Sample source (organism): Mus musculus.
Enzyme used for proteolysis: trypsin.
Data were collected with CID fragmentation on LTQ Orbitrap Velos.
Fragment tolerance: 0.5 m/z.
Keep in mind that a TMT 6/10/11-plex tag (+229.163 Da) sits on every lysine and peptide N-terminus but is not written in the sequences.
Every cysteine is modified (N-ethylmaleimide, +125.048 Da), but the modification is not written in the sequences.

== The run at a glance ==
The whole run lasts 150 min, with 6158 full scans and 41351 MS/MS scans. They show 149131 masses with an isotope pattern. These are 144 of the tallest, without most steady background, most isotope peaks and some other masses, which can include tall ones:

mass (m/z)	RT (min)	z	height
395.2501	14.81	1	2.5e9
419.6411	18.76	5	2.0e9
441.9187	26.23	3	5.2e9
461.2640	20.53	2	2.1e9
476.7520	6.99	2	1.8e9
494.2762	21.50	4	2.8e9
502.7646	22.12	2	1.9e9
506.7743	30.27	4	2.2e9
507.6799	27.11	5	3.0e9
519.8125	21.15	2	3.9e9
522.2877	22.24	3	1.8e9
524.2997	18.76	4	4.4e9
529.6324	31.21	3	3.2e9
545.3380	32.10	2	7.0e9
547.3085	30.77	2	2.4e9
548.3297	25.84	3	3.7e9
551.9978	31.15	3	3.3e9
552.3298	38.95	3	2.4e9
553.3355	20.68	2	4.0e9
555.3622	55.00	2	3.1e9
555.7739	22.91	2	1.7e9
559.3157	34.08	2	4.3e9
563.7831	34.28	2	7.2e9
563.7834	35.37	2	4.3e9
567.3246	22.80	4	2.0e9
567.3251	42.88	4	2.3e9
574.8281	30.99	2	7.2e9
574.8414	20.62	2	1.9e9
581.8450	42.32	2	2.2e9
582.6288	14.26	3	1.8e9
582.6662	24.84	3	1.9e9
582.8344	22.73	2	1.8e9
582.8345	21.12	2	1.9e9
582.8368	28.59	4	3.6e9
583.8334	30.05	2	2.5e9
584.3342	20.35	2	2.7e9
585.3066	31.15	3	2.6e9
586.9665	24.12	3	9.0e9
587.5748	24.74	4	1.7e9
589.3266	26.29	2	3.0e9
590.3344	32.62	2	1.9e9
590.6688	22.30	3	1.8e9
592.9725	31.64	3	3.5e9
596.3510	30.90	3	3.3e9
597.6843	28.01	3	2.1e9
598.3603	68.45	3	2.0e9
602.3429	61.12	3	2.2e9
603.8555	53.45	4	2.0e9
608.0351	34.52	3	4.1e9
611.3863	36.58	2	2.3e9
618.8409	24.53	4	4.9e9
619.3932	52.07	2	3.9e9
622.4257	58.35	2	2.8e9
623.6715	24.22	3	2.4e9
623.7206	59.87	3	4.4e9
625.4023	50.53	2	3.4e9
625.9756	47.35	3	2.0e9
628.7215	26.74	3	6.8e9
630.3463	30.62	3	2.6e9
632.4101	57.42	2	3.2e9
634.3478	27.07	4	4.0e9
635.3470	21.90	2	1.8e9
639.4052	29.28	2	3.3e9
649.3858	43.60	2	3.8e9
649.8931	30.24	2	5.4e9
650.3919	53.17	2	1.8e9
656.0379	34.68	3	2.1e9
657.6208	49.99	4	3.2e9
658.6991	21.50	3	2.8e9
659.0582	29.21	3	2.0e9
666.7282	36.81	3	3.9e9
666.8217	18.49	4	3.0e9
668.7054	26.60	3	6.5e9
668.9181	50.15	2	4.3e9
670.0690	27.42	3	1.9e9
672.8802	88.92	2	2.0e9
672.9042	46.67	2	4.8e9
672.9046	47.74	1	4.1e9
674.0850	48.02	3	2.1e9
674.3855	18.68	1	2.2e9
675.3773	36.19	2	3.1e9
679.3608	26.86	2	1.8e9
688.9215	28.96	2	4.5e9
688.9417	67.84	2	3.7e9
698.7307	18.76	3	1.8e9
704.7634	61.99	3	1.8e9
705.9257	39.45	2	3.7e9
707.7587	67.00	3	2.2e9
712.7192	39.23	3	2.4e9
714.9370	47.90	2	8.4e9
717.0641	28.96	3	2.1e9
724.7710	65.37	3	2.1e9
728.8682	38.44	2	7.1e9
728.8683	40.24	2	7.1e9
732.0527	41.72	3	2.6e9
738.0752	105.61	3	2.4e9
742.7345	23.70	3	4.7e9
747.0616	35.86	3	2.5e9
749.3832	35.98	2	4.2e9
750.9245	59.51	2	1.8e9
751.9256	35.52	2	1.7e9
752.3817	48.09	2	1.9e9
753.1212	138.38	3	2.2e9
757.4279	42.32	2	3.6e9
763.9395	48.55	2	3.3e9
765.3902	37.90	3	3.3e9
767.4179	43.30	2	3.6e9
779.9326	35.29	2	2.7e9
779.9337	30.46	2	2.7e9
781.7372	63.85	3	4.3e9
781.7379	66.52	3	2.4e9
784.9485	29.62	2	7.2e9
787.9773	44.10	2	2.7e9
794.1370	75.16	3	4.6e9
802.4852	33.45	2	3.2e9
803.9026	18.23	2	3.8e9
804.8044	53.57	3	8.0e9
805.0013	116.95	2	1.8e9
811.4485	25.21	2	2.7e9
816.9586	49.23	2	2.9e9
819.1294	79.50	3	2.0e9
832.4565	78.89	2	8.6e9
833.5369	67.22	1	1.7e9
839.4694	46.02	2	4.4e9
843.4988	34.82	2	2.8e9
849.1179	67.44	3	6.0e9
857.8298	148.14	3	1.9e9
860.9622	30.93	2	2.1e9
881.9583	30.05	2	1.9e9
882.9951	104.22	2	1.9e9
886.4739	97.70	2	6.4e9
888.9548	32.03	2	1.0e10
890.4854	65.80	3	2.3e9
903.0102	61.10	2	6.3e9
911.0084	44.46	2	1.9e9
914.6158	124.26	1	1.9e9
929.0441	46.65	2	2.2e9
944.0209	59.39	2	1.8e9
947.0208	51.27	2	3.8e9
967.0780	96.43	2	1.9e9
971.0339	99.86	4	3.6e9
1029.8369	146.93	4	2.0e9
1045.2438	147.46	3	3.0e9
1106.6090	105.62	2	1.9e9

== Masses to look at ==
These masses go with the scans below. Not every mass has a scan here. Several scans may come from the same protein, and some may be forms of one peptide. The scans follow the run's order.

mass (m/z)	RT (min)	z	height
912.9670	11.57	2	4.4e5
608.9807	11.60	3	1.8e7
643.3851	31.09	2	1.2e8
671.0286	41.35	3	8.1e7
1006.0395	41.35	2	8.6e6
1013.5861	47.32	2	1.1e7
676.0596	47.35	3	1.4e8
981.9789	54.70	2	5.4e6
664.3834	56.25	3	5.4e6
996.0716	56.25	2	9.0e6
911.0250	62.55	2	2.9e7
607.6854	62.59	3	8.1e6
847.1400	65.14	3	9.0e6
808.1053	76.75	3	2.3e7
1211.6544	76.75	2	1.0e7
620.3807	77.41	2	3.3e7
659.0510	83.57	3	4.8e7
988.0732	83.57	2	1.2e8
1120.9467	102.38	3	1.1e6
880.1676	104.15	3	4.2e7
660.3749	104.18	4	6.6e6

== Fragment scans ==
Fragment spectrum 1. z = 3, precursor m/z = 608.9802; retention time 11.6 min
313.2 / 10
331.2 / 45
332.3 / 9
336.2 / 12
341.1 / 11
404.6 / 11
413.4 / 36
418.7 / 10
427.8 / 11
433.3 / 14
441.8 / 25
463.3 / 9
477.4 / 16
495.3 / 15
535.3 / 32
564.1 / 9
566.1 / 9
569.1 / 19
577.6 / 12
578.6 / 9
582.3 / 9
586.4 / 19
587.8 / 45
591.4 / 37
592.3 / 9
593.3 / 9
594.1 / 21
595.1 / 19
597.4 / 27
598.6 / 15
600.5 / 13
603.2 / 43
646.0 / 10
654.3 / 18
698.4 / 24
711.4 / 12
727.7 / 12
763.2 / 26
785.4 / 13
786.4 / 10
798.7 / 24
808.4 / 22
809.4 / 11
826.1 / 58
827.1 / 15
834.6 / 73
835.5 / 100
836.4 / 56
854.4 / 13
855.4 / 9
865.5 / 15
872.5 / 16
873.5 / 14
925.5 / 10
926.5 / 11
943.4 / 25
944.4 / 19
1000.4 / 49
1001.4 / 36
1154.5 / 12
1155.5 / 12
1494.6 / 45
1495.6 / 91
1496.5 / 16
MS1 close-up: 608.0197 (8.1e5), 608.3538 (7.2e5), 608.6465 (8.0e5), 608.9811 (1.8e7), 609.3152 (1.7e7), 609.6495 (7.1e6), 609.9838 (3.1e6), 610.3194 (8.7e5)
Candidate peptides:
1. AAYYSSAGPGPGADRR, 0.99
Assignments: 331.2 is y2, 336.2 is y6^2, 413.4 is y8^2, 441.8 is y9^2, 477.4 is y10^2, 535.3 is b3, 603.2 is p-H2O^3, 646.0 is y13^2 or b12-H2O^2, 654.3 is y6-NH3, 698.4 is b4, 727.7 is y14^2, 763.2 is y15^2, 785.4 is b5, 808.4 is y8-NH3, 809.4 is y8-NH3 isotope, 826.1 is b15^2, 854.4 is b6-H2O, 855.4 is b6-H2O isotope, 872.5 is b6, 925.5 is b7-H2O, 943.4 is b7, 944.4 is b7 isotope, 1000.4 is b8, 1001.4 is b8 isotope, 1154.5 is b10, 1494.6 is b14

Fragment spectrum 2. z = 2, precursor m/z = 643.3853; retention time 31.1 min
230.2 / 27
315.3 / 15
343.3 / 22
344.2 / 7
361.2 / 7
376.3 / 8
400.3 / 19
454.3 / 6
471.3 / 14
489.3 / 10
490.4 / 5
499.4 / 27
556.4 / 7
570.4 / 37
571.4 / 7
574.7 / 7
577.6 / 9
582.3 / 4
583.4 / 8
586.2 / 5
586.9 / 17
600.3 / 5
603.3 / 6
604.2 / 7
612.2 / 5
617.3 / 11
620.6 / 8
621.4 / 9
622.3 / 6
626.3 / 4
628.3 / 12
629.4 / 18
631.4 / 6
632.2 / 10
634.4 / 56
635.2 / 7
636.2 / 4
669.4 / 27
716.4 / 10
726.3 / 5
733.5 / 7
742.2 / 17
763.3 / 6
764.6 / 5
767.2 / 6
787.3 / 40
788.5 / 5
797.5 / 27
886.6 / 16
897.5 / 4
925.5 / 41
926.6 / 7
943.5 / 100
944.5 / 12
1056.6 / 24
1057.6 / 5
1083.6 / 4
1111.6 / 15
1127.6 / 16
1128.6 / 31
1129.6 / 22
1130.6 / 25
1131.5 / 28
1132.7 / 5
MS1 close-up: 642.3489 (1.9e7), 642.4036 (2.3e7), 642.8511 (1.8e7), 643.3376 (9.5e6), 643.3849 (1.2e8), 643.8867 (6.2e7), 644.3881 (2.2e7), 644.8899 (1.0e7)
Candidate peptides:
1. IGVAVQQWR, 0.99
Assignments: 315.3 is a1, 343.3 is b1, 361.2 is y2, 400.3 is b2, 471.3 is a3, 489.3 is y3, 499.4 is b3, 570.4 is b4, 571.4 is b4 isotope, 600.3 is y4-NH3, 617.3 is y4, 634.4 is p-H2O^2, 669.4 is b5, 716.4 is y5, 787.3 is y6, 788.5 is y6 isotope, 797.5 is b6, 886.6 is y7, 897.5 is a7, 925.5 is b7, 943.5 is y8, 944.5 is y8 isotope, 1083.6 is a8, 1111.6 is b8

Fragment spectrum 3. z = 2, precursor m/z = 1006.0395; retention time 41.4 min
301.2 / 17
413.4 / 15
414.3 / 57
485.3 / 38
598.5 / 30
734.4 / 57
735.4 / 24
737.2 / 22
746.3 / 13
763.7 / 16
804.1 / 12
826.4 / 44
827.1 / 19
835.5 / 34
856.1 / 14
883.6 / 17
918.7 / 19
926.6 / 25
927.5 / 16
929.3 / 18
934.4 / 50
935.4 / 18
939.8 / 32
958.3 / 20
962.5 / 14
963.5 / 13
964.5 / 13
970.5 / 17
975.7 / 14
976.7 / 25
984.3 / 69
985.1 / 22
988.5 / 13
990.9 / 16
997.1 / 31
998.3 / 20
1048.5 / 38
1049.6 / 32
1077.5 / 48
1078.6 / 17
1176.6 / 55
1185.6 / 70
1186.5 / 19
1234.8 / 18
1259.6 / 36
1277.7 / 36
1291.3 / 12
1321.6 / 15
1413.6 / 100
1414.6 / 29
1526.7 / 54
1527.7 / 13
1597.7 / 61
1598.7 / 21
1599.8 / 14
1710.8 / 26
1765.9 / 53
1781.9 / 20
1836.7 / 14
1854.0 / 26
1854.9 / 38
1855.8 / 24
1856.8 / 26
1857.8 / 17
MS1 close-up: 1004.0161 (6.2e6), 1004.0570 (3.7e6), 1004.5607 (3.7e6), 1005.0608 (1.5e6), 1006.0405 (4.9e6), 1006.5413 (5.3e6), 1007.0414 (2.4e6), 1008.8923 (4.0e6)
Candidate peptides:
1. AIALCHNVTPVYEAR, 0.99
Assignments: 301.2 is b1, 414.3 is b2, 485.3 is b3, 598.5 is b4, 734.4 is y6, 735.4 is y6 isotope, 826.4 is b5, 835.5 is y7, 856.1 is y14^2, 883.6 is b13^2, 934.4 is y8, 935.4 is y8 isotope, 963.5 is b6, 997.1 is p-H2O^2, 1048.5 is y9, 1077.5 is b7, 1078.6 is b7 isotope, 1176.6 is b8, 1185.6 is y10, 1186.5 is y10 isotope, 1259.6 is b9-H2O, 1277.7 is b9, 1413.6 is y11, 1414.6 is y11 isotope, 1526.7 is y12, 1527.7 is y12 isotope, 1597.7 is y13, 1598.7 is y13 isotope, 1710.8 is y14, 1765.9 is b13

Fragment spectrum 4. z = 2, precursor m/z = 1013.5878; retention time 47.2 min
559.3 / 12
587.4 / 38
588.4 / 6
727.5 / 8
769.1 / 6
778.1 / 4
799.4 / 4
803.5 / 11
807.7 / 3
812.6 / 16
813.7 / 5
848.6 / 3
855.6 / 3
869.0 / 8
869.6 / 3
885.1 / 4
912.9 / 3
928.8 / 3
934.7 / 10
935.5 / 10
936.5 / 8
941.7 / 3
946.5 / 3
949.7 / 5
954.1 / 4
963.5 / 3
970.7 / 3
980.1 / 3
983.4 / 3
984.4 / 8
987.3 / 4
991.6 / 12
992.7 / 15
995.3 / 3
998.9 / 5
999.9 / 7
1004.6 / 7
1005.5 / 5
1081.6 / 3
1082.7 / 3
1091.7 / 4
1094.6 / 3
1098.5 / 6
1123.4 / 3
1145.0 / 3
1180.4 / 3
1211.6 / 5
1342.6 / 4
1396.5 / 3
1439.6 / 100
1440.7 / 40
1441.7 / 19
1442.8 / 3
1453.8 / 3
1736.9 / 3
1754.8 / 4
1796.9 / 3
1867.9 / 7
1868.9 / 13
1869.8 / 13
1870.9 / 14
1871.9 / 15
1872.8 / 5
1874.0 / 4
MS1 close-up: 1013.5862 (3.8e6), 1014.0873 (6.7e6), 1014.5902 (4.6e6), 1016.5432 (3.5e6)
Candidate peptides:
1. KPMLYSFQTSLPR, 0.99
Assignments: 559.3 is a1, 587.4 is b1, 588.4 is b1 isotope, 727.5 is b8^2, 812.6 is b10-H2O^2, 848.6 is y7, 869.0 is b11-H2O^2, 928.8 is b4, 1004.6 is p-H2O^2, 1081.6 is y9-NH3, 1091.7 is b5, 1098.5 is y9, 1211.6 is y10, 1342.6 is y11, 1439.6 is y12, 1440.7 is y12 isotope, 1453.8 is b8, 1736.9 is b11-H2O, 1754.8 is b11

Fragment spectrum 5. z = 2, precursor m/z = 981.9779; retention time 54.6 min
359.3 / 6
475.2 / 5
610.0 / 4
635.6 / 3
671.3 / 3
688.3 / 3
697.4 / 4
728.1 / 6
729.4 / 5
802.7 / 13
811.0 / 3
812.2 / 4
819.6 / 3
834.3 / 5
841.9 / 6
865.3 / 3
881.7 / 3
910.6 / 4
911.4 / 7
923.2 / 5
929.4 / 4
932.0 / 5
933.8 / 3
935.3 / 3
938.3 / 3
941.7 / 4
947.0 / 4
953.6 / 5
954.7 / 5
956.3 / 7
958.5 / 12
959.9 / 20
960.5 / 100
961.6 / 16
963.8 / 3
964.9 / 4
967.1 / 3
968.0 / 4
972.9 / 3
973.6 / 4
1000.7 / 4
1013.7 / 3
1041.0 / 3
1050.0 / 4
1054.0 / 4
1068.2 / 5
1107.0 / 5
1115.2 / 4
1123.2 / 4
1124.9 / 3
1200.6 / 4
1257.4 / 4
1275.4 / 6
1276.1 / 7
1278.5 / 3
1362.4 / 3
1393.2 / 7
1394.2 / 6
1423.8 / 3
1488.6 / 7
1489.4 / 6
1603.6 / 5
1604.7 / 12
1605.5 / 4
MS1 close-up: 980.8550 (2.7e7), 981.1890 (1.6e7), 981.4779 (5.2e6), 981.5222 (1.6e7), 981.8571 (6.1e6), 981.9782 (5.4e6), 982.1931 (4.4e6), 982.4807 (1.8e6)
Candidate peptides:
1. EPGPMSNSVFPDNWR via the M+1 peak, 0.55
Assignments: 359.3 is b1, 475.2 is y3, 802.7 is y14^2, 834.3 is y6, 1257.4 is b10-H2O, 1488.6 is y13-H2O, 1603.6 is y14

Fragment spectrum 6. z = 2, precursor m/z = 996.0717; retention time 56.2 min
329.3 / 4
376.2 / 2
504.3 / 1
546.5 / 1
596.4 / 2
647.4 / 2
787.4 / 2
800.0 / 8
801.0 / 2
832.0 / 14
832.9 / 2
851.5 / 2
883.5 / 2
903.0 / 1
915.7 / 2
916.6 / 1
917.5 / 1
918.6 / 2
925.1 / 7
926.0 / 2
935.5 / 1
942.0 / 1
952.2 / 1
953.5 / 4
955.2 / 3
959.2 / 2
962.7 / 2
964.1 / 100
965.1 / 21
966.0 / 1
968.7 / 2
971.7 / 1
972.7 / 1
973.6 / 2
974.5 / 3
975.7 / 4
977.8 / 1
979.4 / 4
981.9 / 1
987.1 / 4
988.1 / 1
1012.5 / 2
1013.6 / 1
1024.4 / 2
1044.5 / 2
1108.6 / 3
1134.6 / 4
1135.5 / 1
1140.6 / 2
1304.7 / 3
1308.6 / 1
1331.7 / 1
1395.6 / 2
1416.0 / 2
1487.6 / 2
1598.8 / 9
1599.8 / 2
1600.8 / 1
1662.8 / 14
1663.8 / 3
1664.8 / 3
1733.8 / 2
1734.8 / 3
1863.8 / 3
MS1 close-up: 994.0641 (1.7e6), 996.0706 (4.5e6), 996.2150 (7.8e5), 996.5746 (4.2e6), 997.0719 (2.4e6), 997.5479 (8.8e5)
Candidate peptides:
1. VPGISSIEQGM(+15.99)TGLK, 0.99
Assignments: 329.3 is b1, 376.2 is y1, 647.4 is y4, 832.0 is y14^2, 851.5 is y6, 883.5 is b7, 979.4 is y7, 987.1 is p-H2O^2, 1012.5 is b8, 1013.6 is b8 isotope, 1108.6 is y8, 1140.6 is b9, 1395.6 is y11, 1598.8 is b14-NH3, 1599.8 is b14-NH3 isotope, 1662.8 is y14, 1663.8 is y14 isotope

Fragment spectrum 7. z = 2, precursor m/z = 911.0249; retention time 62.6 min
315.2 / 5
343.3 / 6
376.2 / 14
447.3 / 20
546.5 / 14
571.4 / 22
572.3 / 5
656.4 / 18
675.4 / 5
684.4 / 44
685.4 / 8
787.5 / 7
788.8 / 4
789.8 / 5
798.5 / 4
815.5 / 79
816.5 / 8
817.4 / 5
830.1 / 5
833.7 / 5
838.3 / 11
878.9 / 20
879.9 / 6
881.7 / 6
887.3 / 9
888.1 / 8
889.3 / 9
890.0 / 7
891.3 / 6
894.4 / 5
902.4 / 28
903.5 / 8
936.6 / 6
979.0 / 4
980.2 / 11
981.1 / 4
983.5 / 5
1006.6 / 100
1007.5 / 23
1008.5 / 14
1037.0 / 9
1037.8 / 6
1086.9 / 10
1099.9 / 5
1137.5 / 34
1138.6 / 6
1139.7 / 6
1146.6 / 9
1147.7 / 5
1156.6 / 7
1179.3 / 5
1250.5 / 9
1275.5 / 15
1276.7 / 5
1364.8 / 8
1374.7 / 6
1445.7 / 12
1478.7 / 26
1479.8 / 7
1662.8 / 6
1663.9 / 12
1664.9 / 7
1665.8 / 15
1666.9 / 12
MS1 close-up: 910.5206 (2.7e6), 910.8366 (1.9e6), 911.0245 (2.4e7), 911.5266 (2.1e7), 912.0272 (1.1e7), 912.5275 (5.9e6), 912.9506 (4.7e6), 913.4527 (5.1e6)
Candidate peptides:
1. INNLMPAYEVAK, 0.99
Assignments: 315.2 is a1, 343.3 is b1, 376.2 is y1, 447.3 is y2, 546.5 is y3, 571.4 is b3, 572.3 is b3 isotope, 656.4 is a4, 675.4 is y4, 684.4 is b4, 685.4 is b4 isotope, 787.5 is a5, 798.5 is b5-NH3, 815.5 is b5, 816.5 is b5 isotope, 838.3 is y5, 894.4 is b6-H2O, 983.5 is b7, 1006.6 is y7, 1007.5 is y7 isotope, 1137.5 is y8, 1138.6 is y8 isotope, 1146.6 is b8, 1147.7 is b8 isotope, 1250.5 is y9, 1275.5 is b9, 1276.7 is b9 isotope, 1364.8 is y10, 1374.7 is b10, 1445.7 is b11, 1478.7 is y11, 1479.8 is y11 isotope

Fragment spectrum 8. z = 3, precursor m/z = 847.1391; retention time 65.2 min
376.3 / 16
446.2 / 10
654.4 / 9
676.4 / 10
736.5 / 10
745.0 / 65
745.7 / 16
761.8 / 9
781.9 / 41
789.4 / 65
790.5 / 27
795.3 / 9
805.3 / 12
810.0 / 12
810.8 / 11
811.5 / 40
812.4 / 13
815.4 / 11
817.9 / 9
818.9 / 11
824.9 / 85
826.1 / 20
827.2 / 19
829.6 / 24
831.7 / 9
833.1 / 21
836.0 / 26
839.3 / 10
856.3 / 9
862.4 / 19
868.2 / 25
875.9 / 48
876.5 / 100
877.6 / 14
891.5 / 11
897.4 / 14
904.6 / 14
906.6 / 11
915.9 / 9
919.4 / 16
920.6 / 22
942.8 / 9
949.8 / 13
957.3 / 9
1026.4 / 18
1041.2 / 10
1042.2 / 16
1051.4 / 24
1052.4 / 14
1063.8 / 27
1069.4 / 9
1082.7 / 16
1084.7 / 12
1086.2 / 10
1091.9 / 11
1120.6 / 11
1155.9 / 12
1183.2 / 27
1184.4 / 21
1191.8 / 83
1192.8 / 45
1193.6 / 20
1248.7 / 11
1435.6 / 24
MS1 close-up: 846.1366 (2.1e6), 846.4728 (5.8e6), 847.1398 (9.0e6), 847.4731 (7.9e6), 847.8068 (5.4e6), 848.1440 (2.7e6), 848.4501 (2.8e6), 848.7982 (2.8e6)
Candidate peptides:
1. AINNYNPKDFDWNLK, 0.99
Assignments: 376.3 is y1, 745.0 is b9^2, 789.4 is y4, 790.5 is y4 isotope, 805.3 is b5, 818.9 is b10^2, 868.2 is y10^2, 875.9 is b11^2, 891.5 is a6, 904.6 is y5, 919.4 is b6, 949.8 is y11^2, 1026.4 is b13^2, 1063.8 is y13^2, 1082.7 is b14^2

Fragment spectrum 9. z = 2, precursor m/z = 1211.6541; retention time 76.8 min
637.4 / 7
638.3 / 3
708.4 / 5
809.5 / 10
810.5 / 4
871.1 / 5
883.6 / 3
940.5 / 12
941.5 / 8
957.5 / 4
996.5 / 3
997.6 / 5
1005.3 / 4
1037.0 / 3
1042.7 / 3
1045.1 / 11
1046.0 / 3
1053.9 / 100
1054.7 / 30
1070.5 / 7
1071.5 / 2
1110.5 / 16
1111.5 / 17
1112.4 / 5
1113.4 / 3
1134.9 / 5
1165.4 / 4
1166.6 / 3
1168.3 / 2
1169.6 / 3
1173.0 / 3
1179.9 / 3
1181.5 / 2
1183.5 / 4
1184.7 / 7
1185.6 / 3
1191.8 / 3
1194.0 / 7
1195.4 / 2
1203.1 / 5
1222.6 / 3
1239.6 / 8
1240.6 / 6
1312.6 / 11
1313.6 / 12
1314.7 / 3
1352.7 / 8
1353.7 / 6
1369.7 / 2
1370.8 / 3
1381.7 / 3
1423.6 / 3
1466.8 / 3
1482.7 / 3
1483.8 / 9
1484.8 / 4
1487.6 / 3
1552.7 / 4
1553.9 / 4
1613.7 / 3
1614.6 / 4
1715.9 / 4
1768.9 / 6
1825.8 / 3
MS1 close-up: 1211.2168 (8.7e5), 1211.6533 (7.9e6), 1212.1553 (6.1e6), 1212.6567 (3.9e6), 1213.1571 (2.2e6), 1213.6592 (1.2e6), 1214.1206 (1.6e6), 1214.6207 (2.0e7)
Candidate peptides:
1. SPPSGSQSLLEGIMTASSSK, 0.99
Assignments: 708.4 is y5, 809.5 is y6, 810.5 is y6 isotope, 940.5 is y7 or b8-NH3, 957.5 is b8, 1053.9 is y19^2 or y8, 1070.5 is b9, 1071.5 is b9 isotope, 1110.5 is y9, 1183.5 is b10, 1222.6 is y10-NH3, 1239.6 is y10, 1240.6 is y10 isotope, 1312.6 is b11, 1369.7 is b12, 1482.7 is b13, 1552.7 is y13, 1613.7 is b14, 1614.6 is b14 isotope, 1768.9 is b16-NH3

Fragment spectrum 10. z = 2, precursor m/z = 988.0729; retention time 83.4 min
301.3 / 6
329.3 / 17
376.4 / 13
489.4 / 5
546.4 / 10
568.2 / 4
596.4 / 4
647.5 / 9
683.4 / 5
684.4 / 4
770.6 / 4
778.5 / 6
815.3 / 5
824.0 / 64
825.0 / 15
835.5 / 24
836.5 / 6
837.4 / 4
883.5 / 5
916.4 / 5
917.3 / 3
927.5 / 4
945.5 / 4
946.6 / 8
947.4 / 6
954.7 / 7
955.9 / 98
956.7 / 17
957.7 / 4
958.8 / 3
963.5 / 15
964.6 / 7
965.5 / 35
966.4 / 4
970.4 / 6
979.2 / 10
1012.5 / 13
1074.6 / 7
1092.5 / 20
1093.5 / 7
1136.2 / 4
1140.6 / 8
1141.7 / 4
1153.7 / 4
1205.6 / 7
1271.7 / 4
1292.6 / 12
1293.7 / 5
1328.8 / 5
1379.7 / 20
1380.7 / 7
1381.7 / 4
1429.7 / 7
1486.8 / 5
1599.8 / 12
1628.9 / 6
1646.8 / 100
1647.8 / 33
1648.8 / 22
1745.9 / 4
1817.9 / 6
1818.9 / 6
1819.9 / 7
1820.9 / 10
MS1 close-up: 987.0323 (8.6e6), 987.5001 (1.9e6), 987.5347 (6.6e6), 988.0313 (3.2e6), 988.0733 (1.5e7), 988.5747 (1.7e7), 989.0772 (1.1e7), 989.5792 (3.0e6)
Relative to scan 6, the neutral mass is about 16.00 Da lighter. Recurring here: scan 6's b1, b7, b8, b9, y1 and y4. Moved by the same mass: that scan's y6 to 835.5, y7 to 963.5, y8 to 1092.5, y11 to 1379.7, y14 to 1646.8.
Candidate peptides:
1. VPGISSIEQGMTGLK, 0.99
Assignments: 301.3 is a1, 329.3 is b1, 376.4 is y1, 489.4 is y2, 546.4 is y3, 596.4 is b4, 647.5 is y4, 683.4 is b5, 778.5 is y5, 824.0 is y14^2, 835.5 is y6, 836.5 is y6 isotope, 883.5 is b7, 945.5 is y7-H2O, 946.6 is y7-NH3, 947.4 is y7-NH3 isotope, 963.5 is y7, 964.6 is y7 isotope, 979.2 is p-H2O^2, 1012.5 is b8, 1074.6 is y8-H2O, 1092.5 is y8, 1093.5 is y8 isotope, 1140.6 is b9, 1141.7 is b9 isotope, 1205.6 is y9, 1292.6 is y10, 1293.7 is y10 isotope, 1379.7 is y11, 1380.7 is y11 isotope, 1429.7 is b12, 1486.8 is b13, 1599.8 is b14, 1628.9 is y14-H2O, 1646.8 is y14, 1647.8 is y14 isotope

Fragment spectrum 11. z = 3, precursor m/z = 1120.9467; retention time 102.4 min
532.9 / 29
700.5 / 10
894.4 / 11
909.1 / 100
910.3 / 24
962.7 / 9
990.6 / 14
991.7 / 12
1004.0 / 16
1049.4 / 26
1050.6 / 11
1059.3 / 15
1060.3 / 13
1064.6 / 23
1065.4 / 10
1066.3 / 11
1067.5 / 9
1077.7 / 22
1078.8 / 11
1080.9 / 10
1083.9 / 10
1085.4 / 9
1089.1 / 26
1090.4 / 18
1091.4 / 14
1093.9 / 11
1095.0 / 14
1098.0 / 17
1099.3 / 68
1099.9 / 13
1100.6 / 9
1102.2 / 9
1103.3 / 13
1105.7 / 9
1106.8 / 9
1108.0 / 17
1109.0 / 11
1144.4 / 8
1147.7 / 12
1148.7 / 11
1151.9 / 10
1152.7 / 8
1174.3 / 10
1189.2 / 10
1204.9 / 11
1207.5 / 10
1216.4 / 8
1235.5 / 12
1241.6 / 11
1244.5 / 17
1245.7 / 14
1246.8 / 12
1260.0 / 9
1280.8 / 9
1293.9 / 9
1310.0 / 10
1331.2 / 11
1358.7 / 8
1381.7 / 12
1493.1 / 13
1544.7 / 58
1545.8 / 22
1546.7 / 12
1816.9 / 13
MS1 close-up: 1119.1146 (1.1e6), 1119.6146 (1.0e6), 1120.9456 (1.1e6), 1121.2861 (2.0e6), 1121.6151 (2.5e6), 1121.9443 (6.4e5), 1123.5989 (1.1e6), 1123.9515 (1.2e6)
Candidate peptides:
1. TSASLSSANVSFYPPPSSSLSPPGLPNLK, 0.60
Assignments: 532.9 is y8^2, 700.5 is y4, 909.1 is y16^2, 990.6 is y17^2, 1049.4 is b19^2, 1064.6 is y8, 1105.7 is b20^2, 1108.0 is y19^2, 1147.7 is b10, 1148.7 is b10 isotope, 1151.9 is y9, 1152.7 is y9 isotope, 1331.2 is b25^2, 1381.7 is b12, 1493.1 is b28^2, 1544.7 is b13, 1545.8 is b13 isotope, 1816.9 is y16

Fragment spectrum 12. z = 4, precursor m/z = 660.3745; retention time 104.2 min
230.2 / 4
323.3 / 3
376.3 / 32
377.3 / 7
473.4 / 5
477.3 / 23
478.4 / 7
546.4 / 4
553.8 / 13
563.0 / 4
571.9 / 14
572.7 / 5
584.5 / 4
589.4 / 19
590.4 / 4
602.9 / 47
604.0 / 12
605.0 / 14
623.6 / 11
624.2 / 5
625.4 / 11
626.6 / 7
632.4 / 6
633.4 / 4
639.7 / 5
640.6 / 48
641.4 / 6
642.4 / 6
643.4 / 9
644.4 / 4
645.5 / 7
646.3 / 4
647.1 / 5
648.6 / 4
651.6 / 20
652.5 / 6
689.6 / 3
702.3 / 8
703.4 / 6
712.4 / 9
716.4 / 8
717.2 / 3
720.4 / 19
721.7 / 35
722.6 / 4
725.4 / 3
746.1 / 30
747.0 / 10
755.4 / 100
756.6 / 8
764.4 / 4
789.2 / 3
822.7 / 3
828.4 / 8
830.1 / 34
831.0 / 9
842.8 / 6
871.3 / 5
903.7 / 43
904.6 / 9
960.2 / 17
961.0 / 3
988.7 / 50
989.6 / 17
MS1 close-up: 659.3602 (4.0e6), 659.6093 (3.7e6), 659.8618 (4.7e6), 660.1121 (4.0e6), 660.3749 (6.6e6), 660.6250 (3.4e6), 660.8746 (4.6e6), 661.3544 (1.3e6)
Candidate peptides:
1. KEFSAQCIPAFLGWTK, 0.95
Assignments: 376.3 is y1, 377.3 is y1 isotope, 477.3 is y2, 478.4 is y2 isotope, 645.5 is y3-H2O, 702.3 is y4-H2O, 716.4 is b2, 720.4 is y4, 746.1 is b8^2, 830.1 is b10^2, 903.7 is b11^2, 960.2 is b12^2, 988.7 is b13^2

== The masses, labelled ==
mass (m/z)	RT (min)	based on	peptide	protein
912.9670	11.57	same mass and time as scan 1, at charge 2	AAYYSSAGPGPGADRR	Atp9b
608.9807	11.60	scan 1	AAYYSSAGPGPGADRR	Atp9b
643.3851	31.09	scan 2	IGVAVQQWR	Ltn1
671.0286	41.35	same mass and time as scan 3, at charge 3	AIALCHNVTPVYEAR	Atp9b
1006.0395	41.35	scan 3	AIALCHNVTPVYEAR	Atp9b
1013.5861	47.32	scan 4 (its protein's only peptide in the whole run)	KPMLYSFQTSLPR	Cpt1a (rests on one peptide)
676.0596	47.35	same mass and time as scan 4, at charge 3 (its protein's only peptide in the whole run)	KPMLYSFQTSLPR	Cpt1a (rests on one peptide)
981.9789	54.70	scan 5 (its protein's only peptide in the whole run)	EPGPMSNSVFPDNWR via the M+1 peak (uncertain)	Stk3, if the peptide is right (rests on one peptide)
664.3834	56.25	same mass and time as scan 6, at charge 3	VPGISSIEQGM(+15.99)TGLK	Ythdf3
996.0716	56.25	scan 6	VPGISSIEQGM(+15.99)TGLK	Ythdf3
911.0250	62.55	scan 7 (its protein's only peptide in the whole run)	INNLMPAYEVAK	Ugcg (rests on one peptide)
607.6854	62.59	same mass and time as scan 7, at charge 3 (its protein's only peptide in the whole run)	INNLMPAYEVAK	Ugcg (rests on one peptide)
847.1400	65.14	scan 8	AINNYNPKDFDWNLK	Ythdf3
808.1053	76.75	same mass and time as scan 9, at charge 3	SPPSGSQSLLEGIMTASSSK	Tnks1bp1
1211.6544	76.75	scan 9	SPPSGSQSLLEGIMTASSSK	Tnks1bp1
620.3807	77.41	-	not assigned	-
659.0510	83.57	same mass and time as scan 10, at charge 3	VPGISSIEQGMTGLK	Ythdf3
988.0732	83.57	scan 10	VPGISSIEQGMTGLK	Ythdf3
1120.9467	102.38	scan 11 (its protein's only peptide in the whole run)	TSASLSSANVSFYPPPSSSLSPPGLPNLK (uncertain)	Farp2, if the peptide is right (rests on one peptide)
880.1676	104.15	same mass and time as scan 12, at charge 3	KEFSAQCIPAFLGWTK	Ltn1
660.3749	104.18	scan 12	KEFSAQCIPAFLGWTK	Ltn1

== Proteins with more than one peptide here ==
- Scans 1 and 3: 2 peptides of Probable phospholipid-transporting ATPase IIB (Atp9b, P98195). These scans cover residues 22-37 and 546-560 of its 1146 residues.
- Scans 2 and 12: 2 peptides of E3 ubiquitin-protein ligase listerin (Ltn1, Q6A009). These scans cover residues 1139-1154 and 1670-1678 of its 1767 residues.
- Scans 6, 8 and 10: 2 peptides of YTH domain-containing family protein 3 (Ythdf3, Q8BYK6). These scans cover residues 181-195 and 400-414 of its 585 residues.